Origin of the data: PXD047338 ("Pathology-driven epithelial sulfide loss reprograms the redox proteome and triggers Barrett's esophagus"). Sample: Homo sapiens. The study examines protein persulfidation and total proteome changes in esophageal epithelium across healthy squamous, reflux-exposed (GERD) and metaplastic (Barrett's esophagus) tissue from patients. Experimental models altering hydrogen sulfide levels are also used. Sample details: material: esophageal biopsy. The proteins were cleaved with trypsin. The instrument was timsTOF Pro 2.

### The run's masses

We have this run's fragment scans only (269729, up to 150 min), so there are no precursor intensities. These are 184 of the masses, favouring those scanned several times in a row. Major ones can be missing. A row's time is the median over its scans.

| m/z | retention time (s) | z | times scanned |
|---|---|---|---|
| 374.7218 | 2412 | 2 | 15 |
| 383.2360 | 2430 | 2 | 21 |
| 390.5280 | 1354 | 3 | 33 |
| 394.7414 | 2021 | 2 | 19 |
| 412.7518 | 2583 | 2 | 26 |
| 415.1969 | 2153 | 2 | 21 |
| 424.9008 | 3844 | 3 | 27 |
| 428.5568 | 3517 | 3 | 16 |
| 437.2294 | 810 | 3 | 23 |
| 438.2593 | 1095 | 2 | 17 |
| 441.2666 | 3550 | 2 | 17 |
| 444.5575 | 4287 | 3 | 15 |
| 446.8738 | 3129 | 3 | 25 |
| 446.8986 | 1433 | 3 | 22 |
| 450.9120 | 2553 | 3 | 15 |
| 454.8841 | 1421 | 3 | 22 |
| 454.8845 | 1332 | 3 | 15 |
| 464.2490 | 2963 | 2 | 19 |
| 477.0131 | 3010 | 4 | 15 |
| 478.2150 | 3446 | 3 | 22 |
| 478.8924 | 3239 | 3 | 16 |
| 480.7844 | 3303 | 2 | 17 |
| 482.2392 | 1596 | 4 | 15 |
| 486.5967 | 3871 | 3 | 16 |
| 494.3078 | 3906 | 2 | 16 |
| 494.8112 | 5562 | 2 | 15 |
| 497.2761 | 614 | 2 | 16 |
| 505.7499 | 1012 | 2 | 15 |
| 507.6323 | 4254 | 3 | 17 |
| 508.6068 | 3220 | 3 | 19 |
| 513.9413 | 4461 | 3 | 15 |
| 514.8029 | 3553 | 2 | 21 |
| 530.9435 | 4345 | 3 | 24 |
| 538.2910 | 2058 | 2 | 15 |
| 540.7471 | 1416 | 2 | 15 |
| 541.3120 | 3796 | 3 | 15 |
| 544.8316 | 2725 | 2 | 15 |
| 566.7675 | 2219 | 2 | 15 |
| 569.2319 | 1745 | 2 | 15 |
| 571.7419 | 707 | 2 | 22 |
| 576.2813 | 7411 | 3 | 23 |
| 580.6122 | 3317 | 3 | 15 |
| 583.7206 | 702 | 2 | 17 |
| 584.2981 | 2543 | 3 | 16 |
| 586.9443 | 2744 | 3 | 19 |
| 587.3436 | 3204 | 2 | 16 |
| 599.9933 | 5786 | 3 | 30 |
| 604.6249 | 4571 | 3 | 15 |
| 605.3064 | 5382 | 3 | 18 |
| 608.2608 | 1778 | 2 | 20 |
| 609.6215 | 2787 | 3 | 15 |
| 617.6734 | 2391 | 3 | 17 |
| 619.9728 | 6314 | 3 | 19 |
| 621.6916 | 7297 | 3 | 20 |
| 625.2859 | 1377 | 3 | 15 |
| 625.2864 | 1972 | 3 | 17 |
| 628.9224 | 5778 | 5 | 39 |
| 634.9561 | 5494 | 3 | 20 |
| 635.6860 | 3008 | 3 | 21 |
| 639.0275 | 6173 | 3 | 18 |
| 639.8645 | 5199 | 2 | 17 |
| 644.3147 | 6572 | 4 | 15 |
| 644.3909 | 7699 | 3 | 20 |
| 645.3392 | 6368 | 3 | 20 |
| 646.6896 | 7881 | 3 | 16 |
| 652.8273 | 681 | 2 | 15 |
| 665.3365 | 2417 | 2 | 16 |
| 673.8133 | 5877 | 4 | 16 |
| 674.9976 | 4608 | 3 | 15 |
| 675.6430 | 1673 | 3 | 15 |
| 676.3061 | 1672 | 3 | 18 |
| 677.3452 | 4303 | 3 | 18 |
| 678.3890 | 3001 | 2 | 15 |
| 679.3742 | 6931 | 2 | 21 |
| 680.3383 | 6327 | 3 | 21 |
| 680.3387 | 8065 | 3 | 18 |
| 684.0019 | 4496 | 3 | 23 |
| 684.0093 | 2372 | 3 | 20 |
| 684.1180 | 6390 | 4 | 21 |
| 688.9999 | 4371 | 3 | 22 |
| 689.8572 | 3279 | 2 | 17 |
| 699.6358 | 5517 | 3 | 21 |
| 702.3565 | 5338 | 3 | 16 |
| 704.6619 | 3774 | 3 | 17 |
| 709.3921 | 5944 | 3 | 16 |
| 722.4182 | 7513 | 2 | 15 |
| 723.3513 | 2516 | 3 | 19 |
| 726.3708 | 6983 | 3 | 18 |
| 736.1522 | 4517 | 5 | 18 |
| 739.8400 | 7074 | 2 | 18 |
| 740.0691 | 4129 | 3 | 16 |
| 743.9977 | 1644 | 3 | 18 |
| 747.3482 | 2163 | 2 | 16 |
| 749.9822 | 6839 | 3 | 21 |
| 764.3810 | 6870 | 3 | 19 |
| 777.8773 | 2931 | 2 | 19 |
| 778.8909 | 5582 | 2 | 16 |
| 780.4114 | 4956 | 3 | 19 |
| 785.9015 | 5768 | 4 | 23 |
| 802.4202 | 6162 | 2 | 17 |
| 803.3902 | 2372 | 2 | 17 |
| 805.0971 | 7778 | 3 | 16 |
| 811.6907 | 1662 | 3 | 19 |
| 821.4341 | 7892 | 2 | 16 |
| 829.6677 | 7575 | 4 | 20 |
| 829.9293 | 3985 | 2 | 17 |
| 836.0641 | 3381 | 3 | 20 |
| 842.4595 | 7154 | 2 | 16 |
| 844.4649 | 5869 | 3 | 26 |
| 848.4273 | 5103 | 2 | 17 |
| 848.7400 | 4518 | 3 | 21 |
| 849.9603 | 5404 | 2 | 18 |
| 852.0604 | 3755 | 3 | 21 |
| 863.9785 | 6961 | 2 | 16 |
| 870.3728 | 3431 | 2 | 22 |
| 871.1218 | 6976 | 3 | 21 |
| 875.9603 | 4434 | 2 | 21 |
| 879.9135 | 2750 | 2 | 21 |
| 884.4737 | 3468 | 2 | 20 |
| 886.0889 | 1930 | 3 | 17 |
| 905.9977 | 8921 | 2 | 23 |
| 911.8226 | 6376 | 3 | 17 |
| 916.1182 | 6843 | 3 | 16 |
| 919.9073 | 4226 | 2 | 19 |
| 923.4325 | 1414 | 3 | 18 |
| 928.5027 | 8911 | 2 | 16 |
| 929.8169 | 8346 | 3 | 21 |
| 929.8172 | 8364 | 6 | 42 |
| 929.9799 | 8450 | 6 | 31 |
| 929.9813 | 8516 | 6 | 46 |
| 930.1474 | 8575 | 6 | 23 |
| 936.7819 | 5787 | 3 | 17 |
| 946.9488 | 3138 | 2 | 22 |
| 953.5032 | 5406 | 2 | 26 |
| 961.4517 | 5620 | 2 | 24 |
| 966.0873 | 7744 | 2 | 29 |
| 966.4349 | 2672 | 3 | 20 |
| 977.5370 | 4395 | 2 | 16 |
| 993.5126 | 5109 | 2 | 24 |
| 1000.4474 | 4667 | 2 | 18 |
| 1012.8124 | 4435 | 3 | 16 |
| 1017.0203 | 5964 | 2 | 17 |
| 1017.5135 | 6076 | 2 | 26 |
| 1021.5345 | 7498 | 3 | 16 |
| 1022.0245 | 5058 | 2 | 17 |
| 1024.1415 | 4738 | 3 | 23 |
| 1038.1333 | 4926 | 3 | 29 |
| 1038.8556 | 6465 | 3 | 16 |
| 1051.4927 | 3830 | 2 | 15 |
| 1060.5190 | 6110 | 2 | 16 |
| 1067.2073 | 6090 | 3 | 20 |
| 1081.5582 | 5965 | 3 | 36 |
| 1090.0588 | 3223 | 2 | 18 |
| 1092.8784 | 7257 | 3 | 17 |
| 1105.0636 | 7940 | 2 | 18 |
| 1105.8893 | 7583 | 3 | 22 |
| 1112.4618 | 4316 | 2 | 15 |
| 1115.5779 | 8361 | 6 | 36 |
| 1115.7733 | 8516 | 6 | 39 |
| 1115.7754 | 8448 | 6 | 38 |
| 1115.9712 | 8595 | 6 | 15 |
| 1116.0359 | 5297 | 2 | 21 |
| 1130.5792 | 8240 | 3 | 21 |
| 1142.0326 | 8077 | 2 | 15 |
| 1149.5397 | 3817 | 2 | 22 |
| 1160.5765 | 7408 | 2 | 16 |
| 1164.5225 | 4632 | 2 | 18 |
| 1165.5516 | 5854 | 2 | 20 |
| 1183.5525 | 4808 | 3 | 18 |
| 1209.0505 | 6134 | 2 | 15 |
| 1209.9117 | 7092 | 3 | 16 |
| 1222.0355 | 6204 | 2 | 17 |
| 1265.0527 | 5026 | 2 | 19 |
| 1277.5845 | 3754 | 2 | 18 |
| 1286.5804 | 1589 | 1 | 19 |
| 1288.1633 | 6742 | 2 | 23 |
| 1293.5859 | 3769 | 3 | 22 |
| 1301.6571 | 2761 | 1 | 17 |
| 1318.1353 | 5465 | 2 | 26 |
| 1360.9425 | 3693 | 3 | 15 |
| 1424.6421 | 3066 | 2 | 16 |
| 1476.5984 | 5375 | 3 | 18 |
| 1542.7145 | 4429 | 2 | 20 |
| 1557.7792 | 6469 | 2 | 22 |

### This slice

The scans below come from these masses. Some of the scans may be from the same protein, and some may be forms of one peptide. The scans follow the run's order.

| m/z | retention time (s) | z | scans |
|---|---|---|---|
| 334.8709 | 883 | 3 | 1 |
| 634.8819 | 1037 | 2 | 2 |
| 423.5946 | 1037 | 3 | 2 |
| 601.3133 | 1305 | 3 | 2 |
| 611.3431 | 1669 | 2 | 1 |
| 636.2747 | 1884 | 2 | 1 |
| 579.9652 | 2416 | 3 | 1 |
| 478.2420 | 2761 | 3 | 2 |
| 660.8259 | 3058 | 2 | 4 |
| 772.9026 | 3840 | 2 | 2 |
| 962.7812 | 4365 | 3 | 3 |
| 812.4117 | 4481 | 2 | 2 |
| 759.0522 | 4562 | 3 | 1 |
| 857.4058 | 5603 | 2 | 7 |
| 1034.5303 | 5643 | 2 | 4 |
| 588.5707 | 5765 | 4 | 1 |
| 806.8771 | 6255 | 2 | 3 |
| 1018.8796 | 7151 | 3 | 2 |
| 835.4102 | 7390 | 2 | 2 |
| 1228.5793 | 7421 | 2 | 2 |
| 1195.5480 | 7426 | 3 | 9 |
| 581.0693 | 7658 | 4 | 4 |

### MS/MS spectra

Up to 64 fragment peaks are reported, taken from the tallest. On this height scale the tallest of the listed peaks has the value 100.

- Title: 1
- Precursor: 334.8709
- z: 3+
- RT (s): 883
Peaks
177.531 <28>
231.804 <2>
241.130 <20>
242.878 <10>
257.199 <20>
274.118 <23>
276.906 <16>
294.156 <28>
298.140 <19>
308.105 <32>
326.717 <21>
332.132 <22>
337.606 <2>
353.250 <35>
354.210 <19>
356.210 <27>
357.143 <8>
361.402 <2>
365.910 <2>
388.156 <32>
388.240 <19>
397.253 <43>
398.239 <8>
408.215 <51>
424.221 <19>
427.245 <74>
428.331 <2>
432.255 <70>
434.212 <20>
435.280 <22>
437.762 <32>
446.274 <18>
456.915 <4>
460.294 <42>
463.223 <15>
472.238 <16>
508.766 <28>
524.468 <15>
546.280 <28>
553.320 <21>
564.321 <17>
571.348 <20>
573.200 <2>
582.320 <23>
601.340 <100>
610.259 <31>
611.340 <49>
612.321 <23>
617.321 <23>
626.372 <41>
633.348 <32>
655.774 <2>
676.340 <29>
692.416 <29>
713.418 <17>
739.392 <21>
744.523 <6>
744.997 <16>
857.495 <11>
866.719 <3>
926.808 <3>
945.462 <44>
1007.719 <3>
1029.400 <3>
Peak identities:
m/z 432.255: y(3)
m/z 353.250: b(3)-NH3
m/z 633.348: y(5)
m/z 437.762: y(7)++
m/z 257.199: b(2)
m/z 571.348: b(5)
m/z 857.495: y(7)-NH3
Putative IDs:
#1 KKINSWVK (0.60)
Protein: Plasminogen activator inhibitor 2 (SERPINB2, P05120), if the peptide is right

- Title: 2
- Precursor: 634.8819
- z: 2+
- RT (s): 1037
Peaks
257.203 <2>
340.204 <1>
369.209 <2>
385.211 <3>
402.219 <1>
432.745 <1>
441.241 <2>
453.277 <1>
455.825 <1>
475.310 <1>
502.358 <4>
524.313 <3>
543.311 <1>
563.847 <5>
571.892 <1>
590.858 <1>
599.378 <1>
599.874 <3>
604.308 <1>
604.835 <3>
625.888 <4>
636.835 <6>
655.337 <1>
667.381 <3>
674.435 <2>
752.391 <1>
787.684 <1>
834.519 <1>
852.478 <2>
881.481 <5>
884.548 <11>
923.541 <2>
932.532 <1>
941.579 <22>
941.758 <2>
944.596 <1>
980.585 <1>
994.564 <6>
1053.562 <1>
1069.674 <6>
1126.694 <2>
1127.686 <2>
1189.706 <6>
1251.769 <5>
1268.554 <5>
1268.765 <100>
Peak identities:
m/z 1268.765: precursor
m/z 941.579: y(10)
m/z 884.548: y(9)
m/z 1069.674: y(11)
m/z 994.564: b(12)
m/z 563.847: y(12)++
m/z 881.481: b(11)
m/z 625.888: precursor-H2O++
m/z 1126.694: y(12)
m/z 441.241: b(11)++
m/z 599.378: y(13)++
m/z 590.858: y(13)-NH3++
Putative IDs:
#1 AAGKGPLATGGIKK (0.99)
Protein: Translation machinery-associated protein 7 (TMA7, Q9Y2S6)

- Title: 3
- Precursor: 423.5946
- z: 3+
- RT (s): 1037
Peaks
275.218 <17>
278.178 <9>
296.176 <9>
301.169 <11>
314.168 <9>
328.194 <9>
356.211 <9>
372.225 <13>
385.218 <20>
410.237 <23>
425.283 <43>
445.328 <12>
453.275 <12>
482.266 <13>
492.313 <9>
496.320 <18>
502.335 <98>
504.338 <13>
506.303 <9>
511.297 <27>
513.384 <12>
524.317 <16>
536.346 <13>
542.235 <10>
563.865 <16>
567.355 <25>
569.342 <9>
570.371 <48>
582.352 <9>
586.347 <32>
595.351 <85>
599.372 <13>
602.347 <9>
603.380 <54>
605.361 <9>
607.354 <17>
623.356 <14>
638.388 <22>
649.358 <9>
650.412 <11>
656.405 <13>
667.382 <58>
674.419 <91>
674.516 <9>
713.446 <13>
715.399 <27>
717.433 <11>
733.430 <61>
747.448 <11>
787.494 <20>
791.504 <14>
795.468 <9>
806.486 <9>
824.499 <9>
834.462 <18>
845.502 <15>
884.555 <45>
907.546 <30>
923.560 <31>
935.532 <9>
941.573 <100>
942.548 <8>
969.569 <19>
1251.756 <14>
Same neutral mass as scan 2, in a different charge state and at about the same time. Shared peaks include that scan's y(9), y(10) and y(13)++.
Peak identities:
m/z 941.573: y(10)
m/z 502.335: y(5)
m/z 674.419: y(7)
m/z 595.351: b(7)
m/z 603.380: y(6)
m/z 884.555: y(9)
m/z 586.347: y(6)-NH3
m/z 923.560: y(10)-H2O
m/z 567.355: a(7)
m/z 787.494: y(8)
m/z 385.218: b(5)
m/z 656.405: y(7)-H2O
m/z 599.372: y(13)++
m/z 482.266: b(6)
m/z 328.194: b(4)
m/z 649.358: b(8)-NH3
Putative IDs:
#1 AAGKGPLATGGIKK (0.99)
Protein: Translation machinery-associated protein 7 (TMA7, Q9Y2S6)

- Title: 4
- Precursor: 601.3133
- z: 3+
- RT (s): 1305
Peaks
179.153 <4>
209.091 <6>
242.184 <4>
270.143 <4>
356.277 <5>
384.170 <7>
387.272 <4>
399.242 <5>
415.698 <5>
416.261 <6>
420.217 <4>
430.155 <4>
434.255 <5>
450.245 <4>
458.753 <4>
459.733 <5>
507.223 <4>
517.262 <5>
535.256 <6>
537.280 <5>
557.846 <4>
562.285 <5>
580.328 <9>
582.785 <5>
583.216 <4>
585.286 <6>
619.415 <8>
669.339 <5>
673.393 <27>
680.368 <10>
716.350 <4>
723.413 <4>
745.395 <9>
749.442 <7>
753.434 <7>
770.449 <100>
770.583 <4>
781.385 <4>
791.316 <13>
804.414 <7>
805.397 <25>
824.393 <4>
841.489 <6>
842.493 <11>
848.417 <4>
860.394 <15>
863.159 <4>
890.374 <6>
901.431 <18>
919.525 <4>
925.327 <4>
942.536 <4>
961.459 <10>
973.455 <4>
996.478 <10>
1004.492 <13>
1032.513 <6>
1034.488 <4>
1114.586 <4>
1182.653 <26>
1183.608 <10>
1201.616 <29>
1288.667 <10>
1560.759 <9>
Peak identities:
m/z 770.449: y(7)
m/z 1201.616: y(12)
m/z 673.393: y(6)
m/z 805.397: b(18)-H2O++
m/z 860.394: b(10)
m/z 1183.608: y(12)-H2O
m/z 961.459: b(11)
m/z 1288.667: y(13)
m/z 1560.759: y(17)
m/z 745.395: b(9)
m/z 753.434: y(7)-NH3
m/z 1032.513: b(12)
m/z 841.489: y(8)
m/z 942.536: y(9)
m/z 1114.586: y(11)
m/z 270.143: int(TAP)
m/z 242.184: b(2)
Putative IDs:
#1 LKGSGASSGDTAPAADKLR (0.99)
Protein: Alpha-1,2-mannosyltransferase ALG9 (ALG9, Q9H6U8)

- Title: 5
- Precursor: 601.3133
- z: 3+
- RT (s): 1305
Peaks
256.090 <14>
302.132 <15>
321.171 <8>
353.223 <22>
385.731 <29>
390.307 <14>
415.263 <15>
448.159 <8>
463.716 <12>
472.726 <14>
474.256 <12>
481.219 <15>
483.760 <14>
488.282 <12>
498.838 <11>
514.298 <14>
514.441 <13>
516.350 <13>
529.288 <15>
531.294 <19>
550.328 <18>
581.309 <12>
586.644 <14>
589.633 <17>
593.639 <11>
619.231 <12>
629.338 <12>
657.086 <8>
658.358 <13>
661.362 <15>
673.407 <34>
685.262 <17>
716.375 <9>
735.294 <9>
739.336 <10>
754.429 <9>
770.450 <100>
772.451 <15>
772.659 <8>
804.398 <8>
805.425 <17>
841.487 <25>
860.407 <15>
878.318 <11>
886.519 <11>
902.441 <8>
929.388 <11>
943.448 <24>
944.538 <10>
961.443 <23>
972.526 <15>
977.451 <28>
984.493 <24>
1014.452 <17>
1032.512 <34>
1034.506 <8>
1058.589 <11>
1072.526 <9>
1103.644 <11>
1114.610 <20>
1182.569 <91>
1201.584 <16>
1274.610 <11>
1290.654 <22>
Same precursor as scan 4 and at about the same time. Shared peaks include scan 4's b(10), b(11), b(12), y(6), y(7) and y(8).
Peak identities:
m/z 770.450: y(7)
m/z 1182.569: b(14)-H2O
m/z 1032.512: b(12)
m/z 673.407: y(6)
m/z 385.731: y(7)++
m/z 841.487: y(8)
m/z 943.448: b(11)-H2O
m/z 961.443: b(11)
m/z 805.425: b(18)-H2O++
m/z 860.407: b(10)
m/z 529.288: y(10)++
m/z 472.726: b(11)-NH3++
m/z 514.298: b(6)
Putative IDs:
#1 LKGSGASSGDTAPAADKLR (0.90)
Protein: Alpha-1,2-mannosyltransferase ALG9 (ALG9, Q9H6U8)

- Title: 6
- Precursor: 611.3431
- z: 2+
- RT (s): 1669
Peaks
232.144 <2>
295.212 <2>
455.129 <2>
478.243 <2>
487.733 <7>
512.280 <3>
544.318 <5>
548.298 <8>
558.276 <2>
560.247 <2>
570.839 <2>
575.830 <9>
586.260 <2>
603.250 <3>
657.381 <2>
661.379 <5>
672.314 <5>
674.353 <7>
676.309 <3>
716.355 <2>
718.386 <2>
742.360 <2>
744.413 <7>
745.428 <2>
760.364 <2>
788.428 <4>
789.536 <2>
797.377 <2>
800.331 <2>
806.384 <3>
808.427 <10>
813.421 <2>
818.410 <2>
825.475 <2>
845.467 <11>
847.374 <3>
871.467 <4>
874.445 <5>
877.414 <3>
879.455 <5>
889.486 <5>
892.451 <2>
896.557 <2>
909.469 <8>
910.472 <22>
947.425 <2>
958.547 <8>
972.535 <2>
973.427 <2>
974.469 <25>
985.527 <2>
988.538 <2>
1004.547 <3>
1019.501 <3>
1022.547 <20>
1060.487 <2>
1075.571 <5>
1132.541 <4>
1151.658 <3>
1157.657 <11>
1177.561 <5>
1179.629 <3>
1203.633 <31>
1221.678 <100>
Peak identities:
m/z 1221.678: precursor
m/z 1022.547: y(9)
m/z 845.467: y(8)-CH4SO
m/z 808.427: y(7)
m/z 575.830: y(10)++
m/z 958.547: y(9)-CH4SO
m/z 909.469: y(8)
m/z 548.298: y(5)
m/z 889.486: b(8)
m/z 661.379: y(6)
m/z 1075.571: b(10)
m/z 871.467: b(8)-H2O
m/z 788.428: b(7)
m/z 1004.547: y(9)-H2O
m/z 295.212: b(3)-H2O
m/z 892.451: y(8)-NH3
m/z 825.475: b(8)-CH4SO
m/z 988.538: b(9)
Putative IDs:
#1 AKLTM[Oxidation]LNTVSK (0.99)
Protein: Endophilin-A2 (SH3GL1, Q99961)

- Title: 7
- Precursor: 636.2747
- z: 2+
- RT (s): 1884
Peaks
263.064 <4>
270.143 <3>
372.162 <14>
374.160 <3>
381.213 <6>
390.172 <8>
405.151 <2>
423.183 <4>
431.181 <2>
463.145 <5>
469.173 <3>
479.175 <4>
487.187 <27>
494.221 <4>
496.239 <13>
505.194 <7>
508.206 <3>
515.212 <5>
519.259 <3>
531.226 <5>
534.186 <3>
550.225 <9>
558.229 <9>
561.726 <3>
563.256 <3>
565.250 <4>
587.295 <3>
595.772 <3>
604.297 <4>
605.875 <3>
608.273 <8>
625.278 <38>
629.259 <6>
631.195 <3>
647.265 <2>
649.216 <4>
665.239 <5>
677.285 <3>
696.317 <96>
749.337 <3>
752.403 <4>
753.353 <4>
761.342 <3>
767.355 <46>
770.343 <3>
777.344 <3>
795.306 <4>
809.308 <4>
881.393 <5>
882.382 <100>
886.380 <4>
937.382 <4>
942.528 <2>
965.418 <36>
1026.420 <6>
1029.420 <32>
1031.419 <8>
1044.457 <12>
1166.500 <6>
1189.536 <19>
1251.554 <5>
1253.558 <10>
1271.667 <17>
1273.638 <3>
Peak identities:
m/z 882.382: y(8)
m/z 696.317: y(6)
m/z 767.355: y(7)
m/z 625.278: y(5)
m/z 965.418: y(9)-CH4SO
m/z 1029.420: y(9)
m/z 487.187: b(4)-H2O
m/z 372.162: b(3)-H2O
m/z 496.239: y(4)
m/z 558.229: b(5)-H2O
m/z 390.172: b(3)
m/z 505.194: b(4)
m/z 381.213: y(3)
m/z 629.259: b(6)-H2O
m/z 515.212: y(9)++
m/z 479.175: int(AEDY)
m/z 749.337: y(7)-H2O
m/z 647.265: b(6)
Putative IDs:
#1 EIM[Oxidation]DAAEDYAK (0.99)
Protein: Aspartate--tRNA ligase, cytoplasmic (DARS1, P14868)

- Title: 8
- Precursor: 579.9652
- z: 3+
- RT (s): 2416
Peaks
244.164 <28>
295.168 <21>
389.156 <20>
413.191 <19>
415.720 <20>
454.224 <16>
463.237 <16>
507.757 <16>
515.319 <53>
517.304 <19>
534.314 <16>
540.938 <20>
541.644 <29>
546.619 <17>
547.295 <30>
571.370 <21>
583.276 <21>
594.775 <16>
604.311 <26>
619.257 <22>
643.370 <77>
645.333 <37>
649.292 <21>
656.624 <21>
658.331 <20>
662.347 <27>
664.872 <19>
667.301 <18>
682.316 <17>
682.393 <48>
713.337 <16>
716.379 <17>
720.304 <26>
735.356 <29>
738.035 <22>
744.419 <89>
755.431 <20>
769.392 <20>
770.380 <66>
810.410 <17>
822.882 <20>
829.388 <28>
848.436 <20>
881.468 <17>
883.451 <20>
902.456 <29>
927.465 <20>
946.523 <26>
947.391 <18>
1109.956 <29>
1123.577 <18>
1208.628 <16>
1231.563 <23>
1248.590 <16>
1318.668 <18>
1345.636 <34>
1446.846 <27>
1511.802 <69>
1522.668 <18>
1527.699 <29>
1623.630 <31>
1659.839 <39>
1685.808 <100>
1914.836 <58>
Peak identities:
m/z 744.419: y(7)
m/z 643.370: y(6)
m/z 515.319: y(5)
m/z 645.333: b(5)-NH3
m/z 244.164: y(2)
m/z 662.347: b(5)
m/z 1318.668: y(12)
m/z 682.316: b(12)-H2O++
m/z 594.775: y(11)-NH3++
Putative IDs:
#1 QKYLEANM[Oxidation]TQSALPK (0.90)
Protein: Obg-like ATPase 1 (OLA1, Q9NTK5)

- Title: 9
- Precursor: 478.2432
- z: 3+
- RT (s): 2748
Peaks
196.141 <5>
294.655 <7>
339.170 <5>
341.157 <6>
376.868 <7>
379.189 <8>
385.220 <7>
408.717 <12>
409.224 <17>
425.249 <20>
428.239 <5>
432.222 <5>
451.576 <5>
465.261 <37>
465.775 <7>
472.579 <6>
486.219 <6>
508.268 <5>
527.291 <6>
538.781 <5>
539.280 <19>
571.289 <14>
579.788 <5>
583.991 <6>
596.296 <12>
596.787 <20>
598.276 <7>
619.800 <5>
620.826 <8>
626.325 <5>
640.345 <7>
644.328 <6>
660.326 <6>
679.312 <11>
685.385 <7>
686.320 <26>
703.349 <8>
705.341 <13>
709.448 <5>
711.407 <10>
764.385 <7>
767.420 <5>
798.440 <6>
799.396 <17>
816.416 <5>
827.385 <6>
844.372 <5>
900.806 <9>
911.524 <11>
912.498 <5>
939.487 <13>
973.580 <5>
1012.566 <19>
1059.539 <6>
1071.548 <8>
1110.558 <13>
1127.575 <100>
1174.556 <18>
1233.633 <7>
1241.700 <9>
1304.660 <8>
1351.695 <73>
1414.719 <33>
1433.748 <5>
Peak identities:
m/z 1127.575: y(9)-CH4SO
m/z 465.261: y(7)++
m/z 686.320: y(5)-NH3
m/z 1174.556: y(9)-NH3
m/z 799.396: y(6)-NH3
m/z 571.289: y(4)-NH3
m/z 596.296: y(9)++
m/z 408.717: y(6)++
m/z 703.349: y(5)
m/z 1304.660: y(10)
m/z 1059.539: y(8)-NH3
m/z 644.328: y(10)-NH3++
m/z 486.219: int(LDEQ)
m/z 827.385: b(7)-H2O
m/z 472.579: precursor-NH3+++
m/z 538.781: y(8)++
m/z 912.498: y(7)-NH3
m/z 339.170: b(3)-H2O
m/z 816.416: y(6)
Putative IDs:
#1 QLDM[Oxidation]ILDEQRR (0.99)
Protein: Protein ERGIC-53 (LMAN1, P49257)

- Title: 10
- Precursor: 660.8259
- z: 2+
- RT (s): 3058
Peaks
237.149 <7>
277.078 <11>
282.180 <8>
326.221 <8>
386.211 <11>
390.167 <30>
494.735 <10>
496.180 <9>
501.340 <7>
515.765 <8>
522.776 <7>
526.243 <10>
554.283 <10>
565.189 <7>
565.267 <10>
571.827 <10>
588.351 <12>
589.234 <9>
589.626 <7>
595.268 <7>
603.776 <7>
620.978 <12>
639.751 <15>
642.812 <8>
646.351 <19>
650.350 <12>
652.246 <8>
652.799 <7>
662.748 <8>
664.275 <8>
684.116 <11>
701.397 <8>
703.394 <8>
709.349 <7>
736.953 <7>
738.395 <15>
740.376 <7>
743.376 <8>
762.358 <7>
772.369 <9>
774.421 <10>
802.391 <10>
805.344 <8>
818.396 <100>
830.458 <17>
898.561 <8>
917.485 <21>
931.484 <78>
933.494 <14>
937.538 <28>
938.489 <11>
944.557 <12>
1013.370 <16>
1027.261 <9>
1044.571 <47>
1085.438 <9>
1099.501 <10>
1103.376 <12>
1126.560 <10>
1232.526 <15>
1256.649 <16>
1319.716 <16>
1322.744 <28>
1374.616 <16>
Peak identities:
m/z 818.396: y(7)
m/z 931.484: y(8)
m/z 1044.571: y(9)
m/z 390.167: b(3)
m/z 588.351: y(5)
m/z 554.283: b(5)-CH4SO
Putative IDs:
#1 M[Oxidation]ELIDDNTVVR (0.90)
Protein: Epithelial splicing regulatory protein 1 (ESRP1, Q6NXG1)

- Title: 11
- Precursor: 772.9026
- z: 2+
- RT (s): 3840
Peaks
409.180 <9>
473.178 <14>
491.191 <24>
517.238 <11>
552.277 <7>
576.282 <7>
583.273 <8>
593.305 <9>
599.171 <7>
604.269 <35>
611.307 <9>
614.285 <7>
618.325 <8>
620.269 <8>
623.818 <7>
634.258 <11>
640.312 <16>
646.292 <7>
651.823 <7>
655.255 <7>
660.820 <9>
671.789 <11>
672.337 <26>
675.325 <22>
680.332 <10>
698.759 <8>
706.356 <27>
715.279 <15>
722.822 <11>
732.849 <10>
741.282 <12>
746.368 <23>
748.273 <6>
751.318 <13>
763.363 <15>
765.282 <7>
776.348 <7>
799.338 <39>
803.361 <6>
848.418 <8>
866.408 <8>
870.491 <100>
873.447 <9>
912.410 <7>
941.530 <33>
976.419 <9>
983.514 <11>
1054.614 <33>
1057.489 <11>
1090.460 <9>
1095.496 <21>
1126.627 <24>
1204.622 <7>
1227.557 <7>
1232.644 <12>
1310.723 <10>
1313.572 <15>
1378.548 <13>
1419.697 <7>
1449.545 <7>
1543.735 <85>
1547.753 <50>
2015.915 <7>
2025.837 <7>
Peak identities:
m/z 870.491: y(8)
m/z 604.269: b(7)
m/z 1054.614: y(10)
m/z 941.530: y(9)
m/z 491.191: b(6)
m/z 675.325: b(8)
m/z 473.178: b(6)-H2O
m/z 1057.489: b(12)
m/z 1310.723: y(14)
m/z 576.282: a(7)
Putative IDs:
#1 SM[Oxidation]GGAAIAPPTSLVEK (0.90)
Protein: Splicing factor 45 (RBM17, Q96I25)

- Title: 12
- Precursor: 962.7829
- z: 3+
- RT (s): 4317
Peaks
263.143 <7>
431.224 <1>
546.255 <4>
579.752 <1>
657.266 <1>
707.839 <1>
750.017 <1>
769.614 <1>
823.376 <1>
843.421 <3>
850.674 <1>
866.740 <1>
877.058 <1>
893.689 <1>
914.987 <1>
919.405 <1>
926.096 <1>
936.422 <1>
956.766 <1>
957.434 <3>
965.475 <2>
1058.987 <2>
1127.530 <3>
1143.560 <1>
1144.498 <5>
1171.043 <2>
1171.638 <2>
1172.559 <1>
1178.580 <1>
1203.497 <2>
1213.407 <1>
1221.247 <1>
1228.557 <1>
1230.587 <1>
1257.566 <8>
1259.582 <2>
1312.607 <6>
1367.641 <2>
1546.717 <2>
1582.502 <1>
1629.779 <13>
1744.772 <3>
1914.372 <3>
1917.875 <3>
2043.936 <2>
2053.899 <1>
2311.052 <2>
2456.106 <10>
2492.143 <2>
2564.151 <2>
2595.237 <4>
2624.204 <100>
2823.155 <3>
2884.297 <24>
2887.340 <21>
Peak identities:
m/z 2624.204: b(27)
m/z 1629.779: y(17)
m/z 2456.106: b(25)
m/z 1257.566: b(12)
m/z 263.143: y(2)
m/z 1312.607: b(27)++
m/z 1144.498: b(11)
m/z 546.255: y(5)
m/z 843.421: y(8)
m/z 1127.530: b(23)++
m/z 2043.936: b(21)
m/z 1171.043: b(24)++
m/z 1230.587: y(12)
m/z 431.224: y(4)
m/z 1228.557: b(25)++
m/z 956.766: precursor-H2O+++
m/z 1143.560: y(11)
Putative IDs:
#1 VVGDREN[Deamidated]GSDNLPSSAGSGDKPLSDPAPF (0.45)
#2 VVGDRENGSDN[Deamidated]LPSSAGSGDKPLSDPAPF (0.45)
Localization is not certain.
Protein: Tumor protein D54 (TPD52L2, O43399)

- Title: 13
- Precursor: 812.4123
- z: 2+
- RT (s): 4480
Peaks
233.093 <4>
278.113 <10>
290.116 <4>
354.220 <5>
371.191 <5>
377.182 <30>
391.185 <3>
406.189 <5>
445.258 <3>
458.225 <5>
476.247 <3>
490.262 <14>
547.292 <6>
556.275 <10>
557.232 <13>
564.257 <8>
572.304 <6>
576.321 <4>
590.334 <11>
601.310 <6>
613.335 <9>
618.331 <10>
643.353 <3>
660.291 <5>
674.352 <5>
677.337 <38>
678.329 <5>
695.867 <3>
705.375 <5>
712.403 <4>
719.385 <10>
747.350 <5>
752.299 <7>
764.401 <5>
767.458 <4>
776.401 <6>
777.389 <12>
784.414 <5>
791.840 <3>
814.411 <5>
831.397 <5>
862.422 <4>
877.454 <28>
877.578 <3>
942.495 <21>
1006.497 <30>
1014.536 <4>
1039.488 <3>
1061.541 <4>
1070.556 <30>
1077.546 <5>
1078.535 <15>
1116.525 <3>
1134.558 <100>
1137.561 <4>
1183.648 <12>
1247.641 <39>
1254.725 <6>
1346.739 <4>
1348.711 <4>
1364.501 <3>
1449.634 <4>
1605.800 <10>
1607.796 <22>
Peak identities:
m/z 1134.558: y(10)
m/z 1247.641: y(11)
m/z 677.337: y(5)
m/z 377.182: b(3)
m/z 1006.497: y(8)
m/z 1070.556: y(10)-CH4SO
m/z 877.454: y(7)
m/z 942.495: y(8)-CH4SO
m/z 490.262: b(4)
m/z 1183.648: y(11)-CH4SO
m/z 590.334: a(6)
m/z 278.113: b(2)
m/z 618.331: b(6)
m/z 564.257: y(4)
m/z 547.292: b(5)
m/z 776.401: y(6)
m/z 1077.546: y(9)
m/z 371.191: int(LGAE)
m/z 831.397: b(8)-NH3
Putative IDs:
#1 YNVLGAETVLNQM[Oxidation]R (0.99)
Protein: Heterogeneous nuclear ribonucleoprotein U-like protein 2 (HNRNPUL2, Q1KMD3)

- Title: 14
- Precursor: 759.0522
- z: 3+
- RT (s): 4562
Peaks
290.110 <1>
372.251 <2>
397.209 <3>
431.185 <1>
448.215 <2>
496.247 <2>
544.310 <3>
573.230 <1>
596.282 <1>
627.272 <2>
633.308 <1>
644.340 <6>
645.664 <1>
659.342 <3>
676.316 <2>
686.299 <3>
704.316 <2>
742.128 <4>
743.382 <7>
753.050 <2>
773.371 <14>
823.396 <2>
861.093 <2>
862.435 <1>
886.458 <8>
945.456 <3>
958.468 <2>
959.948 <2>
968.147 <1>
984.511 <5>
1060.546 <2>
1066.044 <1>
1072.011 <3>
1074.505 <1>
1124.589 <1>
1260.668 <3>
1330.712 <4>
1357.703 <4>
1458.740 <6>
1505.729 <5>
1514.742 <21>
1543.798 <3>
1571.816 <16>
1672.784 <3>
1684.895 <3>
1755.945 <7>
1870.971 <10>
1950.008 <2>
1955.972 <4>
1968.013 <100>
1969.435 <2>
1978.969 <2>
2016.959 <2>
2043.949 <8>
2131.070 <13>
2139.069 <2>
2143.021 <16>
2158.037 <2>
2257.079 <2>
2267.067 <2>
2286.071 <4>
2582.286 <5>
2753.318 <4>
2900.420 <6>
Peak identities:
m/z 1968.013: y(18)
m/z 1571.816: y(14)
m/z 2131.070: y(19)
m/z 1870.971: y(17)
m/z 1755.945: y(16)
m/z 1458.740: y(13)
m/z 984.511: y(18)++
m/z 1684.895: y(15)
m/z 945.456: b(9)
m/z 686.299: b(7)-H2O
m/z 704.316: b(7)
m/z 753.050: precursor-H2O+++
m/z 1950.008: y(18)-H2O
m/z 1060.546: y(9)
m/z 496.247: y(4)
m/z 633.308: y(5)
m/z 573.230: b(6)-H2O
m/z 1066.044: y(19)++
m/z 290.110: b(3)-H2O
Putative IDs:
#1 GSYPDAILQAQAADKIHSSFR (0.99)
Protein: Plasminogen activator inhibitor 2 (SERPINB2, P05120)

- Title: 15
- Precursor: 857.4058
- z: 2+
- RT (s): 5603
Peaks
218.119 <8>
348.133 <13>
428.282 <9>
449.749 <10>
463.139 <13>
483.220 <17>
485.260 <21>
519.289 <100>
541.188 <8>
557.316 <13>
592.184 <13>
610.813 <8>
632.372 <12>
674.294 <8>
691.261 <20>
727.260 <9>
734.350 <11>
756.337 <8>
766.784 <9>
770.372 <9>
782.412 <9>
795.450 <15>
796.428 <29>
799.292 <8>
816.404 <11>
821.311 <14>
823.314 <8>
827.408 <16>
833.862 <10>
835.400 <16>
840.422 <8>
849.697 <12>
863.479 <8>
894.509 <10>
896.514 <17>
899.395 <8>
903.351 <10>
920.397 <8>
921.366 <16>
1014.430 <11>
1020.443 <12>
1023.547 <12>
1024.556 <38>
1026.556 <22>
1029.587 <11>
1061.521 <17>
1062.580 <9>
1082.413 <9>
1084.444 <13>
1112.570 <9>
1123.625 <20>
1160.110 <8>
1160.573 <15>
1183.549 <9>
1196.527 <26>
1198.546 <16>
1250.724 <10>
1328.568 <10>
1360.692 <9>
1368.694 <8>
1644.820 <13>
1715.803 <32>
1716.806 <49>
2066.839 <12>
Peak identities:
m/z 519.289: y(4)
m/z 691.261: b(6)
m/z 795.450: y(6)
m/z 592.184: b(5)
m/z 1023.547: y(8)
m/z 632.372: y(5)
m/z 894.509: y(7)
Putative IDs:
#1 M[Oxidation]AEDEVEVYIPQFK (0.90)
Protein: Plasminogen activator inhibitor 2 (SERPINB2, P05120)

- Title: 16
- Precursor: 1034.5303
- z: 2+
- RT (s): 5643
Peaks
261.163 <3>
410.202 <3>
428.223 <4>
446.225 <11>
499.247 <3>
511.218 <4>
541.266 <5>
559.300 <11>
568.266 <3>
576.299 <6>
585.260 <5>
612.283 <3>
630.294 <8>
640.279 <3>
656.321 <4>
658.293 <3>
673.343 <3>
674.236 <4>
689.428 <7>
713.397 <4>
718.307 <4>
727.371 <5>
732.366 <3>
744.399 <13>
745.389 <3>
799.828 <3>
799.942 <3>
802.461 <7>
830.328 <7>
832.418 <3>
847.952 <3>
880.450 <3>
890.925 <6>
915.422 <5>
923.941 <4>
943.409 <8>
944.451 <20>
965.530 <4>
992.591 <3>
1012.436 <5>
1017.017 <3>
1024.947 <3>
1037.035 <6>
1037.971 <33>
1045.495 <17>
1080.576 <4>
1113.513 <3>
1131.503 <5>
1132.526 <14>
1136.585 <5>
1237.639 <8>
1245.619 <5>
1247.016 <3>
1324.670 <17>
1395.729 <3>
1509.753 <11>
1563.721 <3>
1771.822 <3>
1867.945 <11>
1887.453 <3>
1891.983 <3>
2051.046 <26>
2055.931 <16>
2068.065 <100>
Peak identities:
m/z 2068.065: precursor
m/z 1324.670: y(12)
m/z 744.399: b(8)
m/z 559.300: b(6)
m/z 1509.753: y(14)
m/z 1867.945: y(18)
m/z 446.225: b(5)
m/z 1237.639: y(11)
m/z 802.461: y(7)
m/z 576.299: y(5)
m/z 727.371: b(8)-NH3
m/z 1136.585: y(10)
m/z 965.530: y(8)
m/z 656.321: b(7)-NH3
m/z 1395.729: y(13)
m/z 673.343: b(7)
Putative IDs:
#1 SLSSAINASTGNYLLESVNK (0.99)
Protein: Plasminogen activator inhibitor 2 (SERPINB2, P05120)

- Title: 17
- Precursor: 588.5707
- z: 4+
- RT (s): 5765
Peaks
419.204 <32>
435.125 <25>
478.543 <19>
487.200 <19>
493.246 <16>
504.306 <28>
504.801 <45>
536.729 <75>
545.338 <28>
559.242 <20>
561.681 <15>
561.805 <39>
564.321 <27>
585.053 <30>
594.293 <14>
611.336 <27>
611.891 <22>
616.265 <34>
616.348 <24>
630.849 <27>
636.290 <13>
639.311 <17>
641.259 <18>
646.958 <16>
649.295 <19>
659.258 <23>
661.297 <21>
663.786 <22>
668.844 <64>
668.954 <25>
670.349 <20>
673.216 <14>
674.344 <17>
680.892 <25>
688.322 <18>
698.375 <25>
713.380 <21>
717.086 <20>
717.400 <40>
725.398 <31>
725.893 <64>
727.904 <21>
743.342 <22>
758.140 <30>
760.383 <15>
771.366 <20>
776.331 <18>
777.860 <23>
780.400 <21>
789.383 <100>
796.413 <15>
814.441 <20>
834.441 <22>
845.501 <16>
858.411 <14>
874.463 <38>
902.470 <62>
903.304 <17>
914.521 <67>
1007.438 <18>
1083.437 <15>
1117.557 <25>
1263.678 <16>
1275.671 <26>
Peak identities:
m/z 789.383: b(7)
m/z 668.844: y(11)++
m/z 902.470: b(8)
m/z 561.805: y(9)++
m/z 419.204: b(3)
m/z 725.398: y(12)++
m/z 611.336: y(10)++
m/z 698.375: y(5)
m/z 771.366: b(7)-H2O
m/z 674.344: b(18)+++
Putative IDs:
#1 DFRPVSSIIDVDLVPETHRR (0.90)
Protein: Partitioning defective 6 homolog gamma (PARD6G, Q9BYG4)

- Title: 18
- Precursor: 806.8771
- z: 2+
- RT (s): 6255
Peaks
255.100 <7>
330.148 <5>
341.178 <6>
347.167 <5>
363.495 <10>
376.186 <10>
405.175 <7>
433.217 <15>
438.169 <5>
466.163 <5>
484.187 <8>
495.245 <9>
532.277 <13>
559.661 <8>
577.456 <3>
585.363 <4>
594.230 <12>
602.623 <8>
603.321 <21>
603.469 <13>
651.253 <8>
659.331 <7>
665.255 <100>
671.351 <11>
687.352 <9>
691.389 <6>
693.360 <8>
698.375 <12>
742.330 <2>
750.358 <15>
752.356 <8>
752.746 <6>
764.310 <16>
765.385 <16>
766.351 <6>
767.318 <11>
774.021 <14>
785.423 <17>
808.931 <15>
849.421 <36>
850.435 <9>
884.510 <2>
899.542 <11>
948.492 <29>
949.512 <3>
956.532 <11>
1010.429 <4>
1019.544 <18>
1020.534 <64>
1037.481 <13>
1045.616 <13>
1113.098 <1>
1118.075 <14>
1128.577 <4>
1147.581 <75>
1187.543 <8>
Peak identities:
m/z 665.255: b(5)
m/z 1147.581: y(12)
m/z 849.421: y(9)
m/z 948.492: y(10)
m/z 603.321: y(7)
m/z 1019.544: y(11)
m/z 785.423: y(9)-CH4SO
m/z 433.217: y(5)
m/z 750.358: y(8)
m/z 532.277: y(6)
m/z 594.230: b(4)
m/z 405.175: int(EFQ)
m/z 438.169: a(3)
m/z 466.163: b(3)
m/z 1010.429: b(8)
Putative IDs:
#1 [Acetyl]-M[Oxidation]EFQAVVM[Oxidation]AVGGGSR (0.99)
Protein: Translation initiation factor eIF2B subunit gamma (EIF2B3, Q9NR50)

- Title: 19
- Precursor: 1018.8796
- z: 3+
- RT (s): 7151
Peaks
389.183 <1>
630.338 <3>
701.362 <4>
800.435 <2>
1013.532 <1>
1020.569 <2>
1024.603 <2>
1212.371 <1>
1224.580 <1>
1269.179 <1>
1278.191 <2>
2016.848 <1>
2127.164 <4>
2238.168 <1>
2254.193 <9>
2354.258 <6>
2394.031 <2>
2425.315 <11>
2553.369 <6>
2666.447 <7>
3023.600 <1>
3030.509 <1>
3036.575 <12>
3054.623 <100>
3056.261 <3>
Peak identities:
m/z 3054.623: precursor
m/z 2425.315: y(22)
m/z 2666.447: y(24)
m/z 2354.258: y(21)
m/z 2553.369: y(23)
m/z 2127.164: y(19)
m/z 701.362: b(6)
m/z 630.338: b(5)
m/z 800.435: b(7)
m/z 1013.532: y(18)++
m/z 389.183: b(3)
m/z 2238.168: y(20)-NH3
Putative IDs:
#1 M[Oxidation]QILQAVQTNELAFDNAKPVISPLELR (0.90)
Protein: Serine/threonine-protein kinase N2 (PKN2, Q16513)

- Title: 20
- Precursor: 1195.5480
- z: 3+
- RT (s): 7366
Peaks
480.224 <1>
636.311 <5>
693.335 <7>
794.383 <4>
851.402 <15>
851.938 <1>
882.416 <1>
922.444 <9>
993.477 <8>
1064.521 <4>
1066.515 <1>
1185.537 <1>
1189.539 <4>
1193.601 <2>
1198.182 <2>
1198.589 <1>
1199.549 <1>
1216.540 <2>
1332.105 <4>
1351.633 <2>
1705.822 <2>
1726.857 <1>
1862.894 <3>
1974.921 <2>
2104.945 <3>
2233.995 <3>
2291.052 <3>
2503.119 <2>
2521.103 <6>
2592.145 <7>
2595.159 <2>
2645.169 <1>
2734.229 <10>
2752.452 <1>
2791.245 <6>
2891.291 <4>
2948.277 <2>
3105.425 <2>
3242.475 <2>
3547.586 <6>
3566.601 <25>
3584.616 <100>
Peak identities:
m/z 3584.616: precursor
m/z 851.402: y(9)
m/z 2734.229: b(25)
m/z 922.444: y(10)
m/z 993.477: y(11)
m/z 693.335: y(7)
m/z 2592.145: b(23)
m/z 2791.245: b(26)
m/z 2521.103: b(22)
m/z 636.311: y(6)
m/z 1332.105: b(24)++
m/z 1189.539: precursor-H2O+++
m/z 794.383: y(8)
m/z 1064.521: y(12)
m/z 2233.995: b(19)
m/z 2104.945: b(18)
m/z 2291.052: b(20)
m/z 3105.425: b(30)
m/z 1351.633: y(15)
m/z 2503.119: b(22)-H2O
m/z 3242.475: y(31)
m/z 1185.537: b(10)-NH3
m/z 480.224: y(4)
m/z 2645.169: b(24)-H2O
Putative IDs:
#1 NDLFLSEVFHQAM[Oxidation]VDVNEEGTEAAAGTGGVM[Oxidation]TGR (0.90)
Protein: Plasminogen activator inhibitor 2 (SERPINB2, P05120)

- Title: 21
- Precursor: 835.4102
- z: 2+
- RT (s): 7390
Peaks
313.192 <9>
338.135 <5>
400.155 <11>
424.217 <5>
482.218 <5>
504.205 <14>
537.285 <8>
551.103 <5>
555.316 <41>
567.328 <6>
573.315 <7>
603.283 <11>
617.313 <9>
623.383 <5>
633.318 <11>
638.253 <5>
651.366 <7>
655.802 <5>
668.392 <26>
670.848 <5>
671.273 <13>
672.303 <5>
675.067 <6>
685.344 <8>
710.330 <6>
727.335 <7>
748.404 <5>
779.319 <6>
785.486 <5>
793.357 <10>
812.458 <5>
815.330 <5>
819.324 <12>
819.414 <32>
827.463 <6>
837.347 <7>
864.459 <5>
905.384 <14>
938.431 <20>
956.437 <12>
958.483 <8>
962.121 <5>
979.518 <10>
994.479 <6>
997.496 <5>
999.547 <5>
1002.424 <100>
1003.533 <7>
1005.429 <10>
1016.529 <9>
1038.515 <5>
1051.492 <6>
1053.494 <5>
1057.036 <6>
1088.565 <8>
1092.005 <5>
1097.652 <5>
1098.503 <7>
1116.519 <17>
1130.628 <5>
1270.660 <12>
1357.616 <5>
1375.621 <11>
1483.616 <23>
Peak identities:
m/z 1002.424: y(9)
m/z 555.316: b(5)
m/z 668.392: b(6)
m/z 938.431: y(9)-CH4SO
m/z 905.384: y(8)
m/z 671.273: y(6)
m/z 1270.660: b(12)
m/z 400.155: y(3)
m/z 313.192: b(3)
m/z 651.366: b(6)-NH3
m/z 999.547: b(9)
m/z 1357.616: y(12)
Putative IDs:
#1 AQILELPYAGDVSM[Oxidation]F (0.75)
Protein: Plasminogen activator inhibitor 2 (SERPINB2, P05120), if the peptide is right

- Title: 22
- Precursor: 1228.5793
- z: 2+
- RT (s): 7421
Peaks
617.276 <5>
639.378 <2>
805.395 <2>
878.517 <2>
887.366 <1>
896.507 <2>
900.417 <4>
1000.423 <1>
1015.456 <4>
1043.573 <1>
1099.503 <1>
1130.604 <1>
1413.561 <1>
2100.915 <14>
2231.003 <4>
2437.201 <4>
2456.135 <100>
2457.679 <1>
Peak identities:
m/z 2456.135: precursor
m/z 2100.915: y(20)
m/z 896.507: b(9)
m/z 1413.561: y(13)
m/z 1043.573: b(10)
Putative IDs:
#1 LLEPSVGSLFGDDEDDDLFSSAK (0.60)
Protein: WASH complex subunit 2A (WASHC2A, Q641Q2) (or a close relative), if the peptide is right

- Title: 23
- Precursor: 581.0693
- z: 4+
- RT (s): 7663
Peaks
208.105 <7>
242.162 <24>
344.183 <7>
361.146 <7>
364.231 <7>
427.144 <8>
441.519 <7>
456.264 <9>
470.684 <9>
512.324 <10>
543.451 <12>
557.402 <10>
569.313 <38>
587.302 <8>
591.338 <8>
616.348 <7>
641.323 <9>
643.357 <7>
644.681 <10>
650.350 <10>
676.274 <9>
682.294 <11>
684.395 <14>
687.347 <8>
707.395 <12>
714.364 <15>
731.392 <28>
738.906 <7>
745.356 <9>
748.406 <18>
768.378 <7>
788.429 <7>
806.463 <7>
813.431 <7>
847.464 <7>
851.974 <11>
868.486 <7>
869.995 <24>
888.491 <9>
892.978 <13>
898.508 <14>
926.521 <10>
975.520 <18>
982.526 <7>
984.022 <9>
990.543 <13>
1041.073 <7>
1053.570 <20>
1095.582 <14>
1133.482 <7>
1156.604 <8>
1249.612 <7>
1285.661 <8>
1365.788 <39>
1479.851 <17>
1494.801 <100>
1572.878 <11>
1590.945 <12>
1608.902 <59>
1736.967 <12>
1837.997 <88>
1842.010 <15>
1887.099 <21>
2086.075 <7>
Peak identities:
m/z 1494.801: y(12)
m/z 1837.997: y(15)
m/z 1365.788: y(11)
m/z 569.313: y(4)
m/z 1053.570: y(8)
m/z 975.520: y(16)-NH3++
m/z 714.364: b(6)
m/z 1095.582: y(18)-H2O++
m/z 1736.967: y(14)
m/z 984.022: y(16)++
m/z 591.338: y(9)++
m/z 738.906: y(12)-H2O++
m/z 344.183: int(LET)
m/z 868.486: b(15)-NH3++
Putative IDs:
#1 LQLETEIEALKEELLFM[Oxidation]KK (0.99)
Protein: Keratin, type I cytoskeletal 18 (KRT18, P05783) (or a close relative)

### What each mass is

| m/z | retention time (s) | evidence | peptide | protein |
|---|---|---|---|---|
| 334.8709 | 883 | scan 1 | KKINSWVK (uncertain) | SERPINB2, if the peptide is right |
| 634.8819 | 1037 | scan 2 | AAGKGPLATGGIKK | TMA7 |
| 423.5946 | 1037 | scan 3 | AAGKGPLATGGIKK | TMA7 |
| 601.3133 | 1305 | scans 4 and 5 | LKGSGASSGDTAPAADKLR | ALG9 |
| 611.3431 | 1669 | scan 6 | AKLTM[Oxidation]LNTVSK | SH3GL1 |
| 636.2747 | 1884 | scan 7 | EIM[Oxidation]DAAEDYAK | DARS1 |
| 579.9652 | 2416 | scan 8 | QKYLEANM[Oxidation]TQSALPK | OLA1 |
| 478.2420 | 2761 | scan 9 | QLDM[Oxidation]ILDEQRR | LMAN1 |
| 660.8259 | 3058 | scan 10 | M[Oxidation]ELIDDNTVVR | ESRP1 |
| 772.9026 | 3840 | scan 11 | SM[Oxidation]GGAAIAPPTSLVEK | RBM17 |
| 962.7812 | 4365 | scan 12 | VVGDREN[Deamidated]GSDNLPSSAGSGDKPLSDPAPF (site uncertain) | TPD52L2 |
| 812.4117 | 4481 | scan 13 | YNVLGAETVLNQM[Oxidation]R | HNRNPUL2 |
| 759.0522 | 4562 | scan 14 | GSYPDAILQAQAADKIHSSFR | SERPINB2 |
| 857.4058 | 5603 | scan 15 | M[Oxidation]AEDEVEVYIPQFK | SERPINB2 |
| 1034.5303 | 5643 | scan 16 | SLSSAINASTGNYLLESVNK | SERPINB2 |
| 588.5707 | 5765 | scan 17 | DFRPVSSIIDVDLVPETHRR | PARD6G |
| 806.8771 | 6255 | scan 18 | [Acetyl]-M[Oxidation]EFQAVVM[Oxidation]AVGGGSR | EIF2B3 |
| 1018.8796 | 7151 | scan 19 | M[Oxidation]QILQAVQTNELAFDNAKPVISPLELR | PKN2 |
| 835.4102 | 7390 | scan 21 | AQILELPYAGDVSM[Oxidation]F (uncertain) | SERPINB2, if the peptide is right |
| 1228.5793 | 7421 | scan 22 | LLEPSVGSLFGDDEDDDLFSSAK (uncertain) | WASHC2A (or a close relative), if the peptide is right |
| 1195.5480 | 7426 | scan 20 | NDLFLSEVFHQAM[Oxidation]VDVNEEGTEAAAGTGGVM[Oxidation]TGR | SERPINB2 |
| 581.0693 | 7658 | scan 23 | LQLETEIEALKEELLFM[Oxidation]KK | KRT18 (or a close relative) |

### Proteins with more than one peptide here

- Scans 14, 15, 16 and 20: 4 peptides of Plasminogen activator inhibitor 2 (SERPINB2, P05120). These scans cover residues 88-128, 300-313 and 347-380 of its 415 residues. Scans 1 and 21 may belong here too.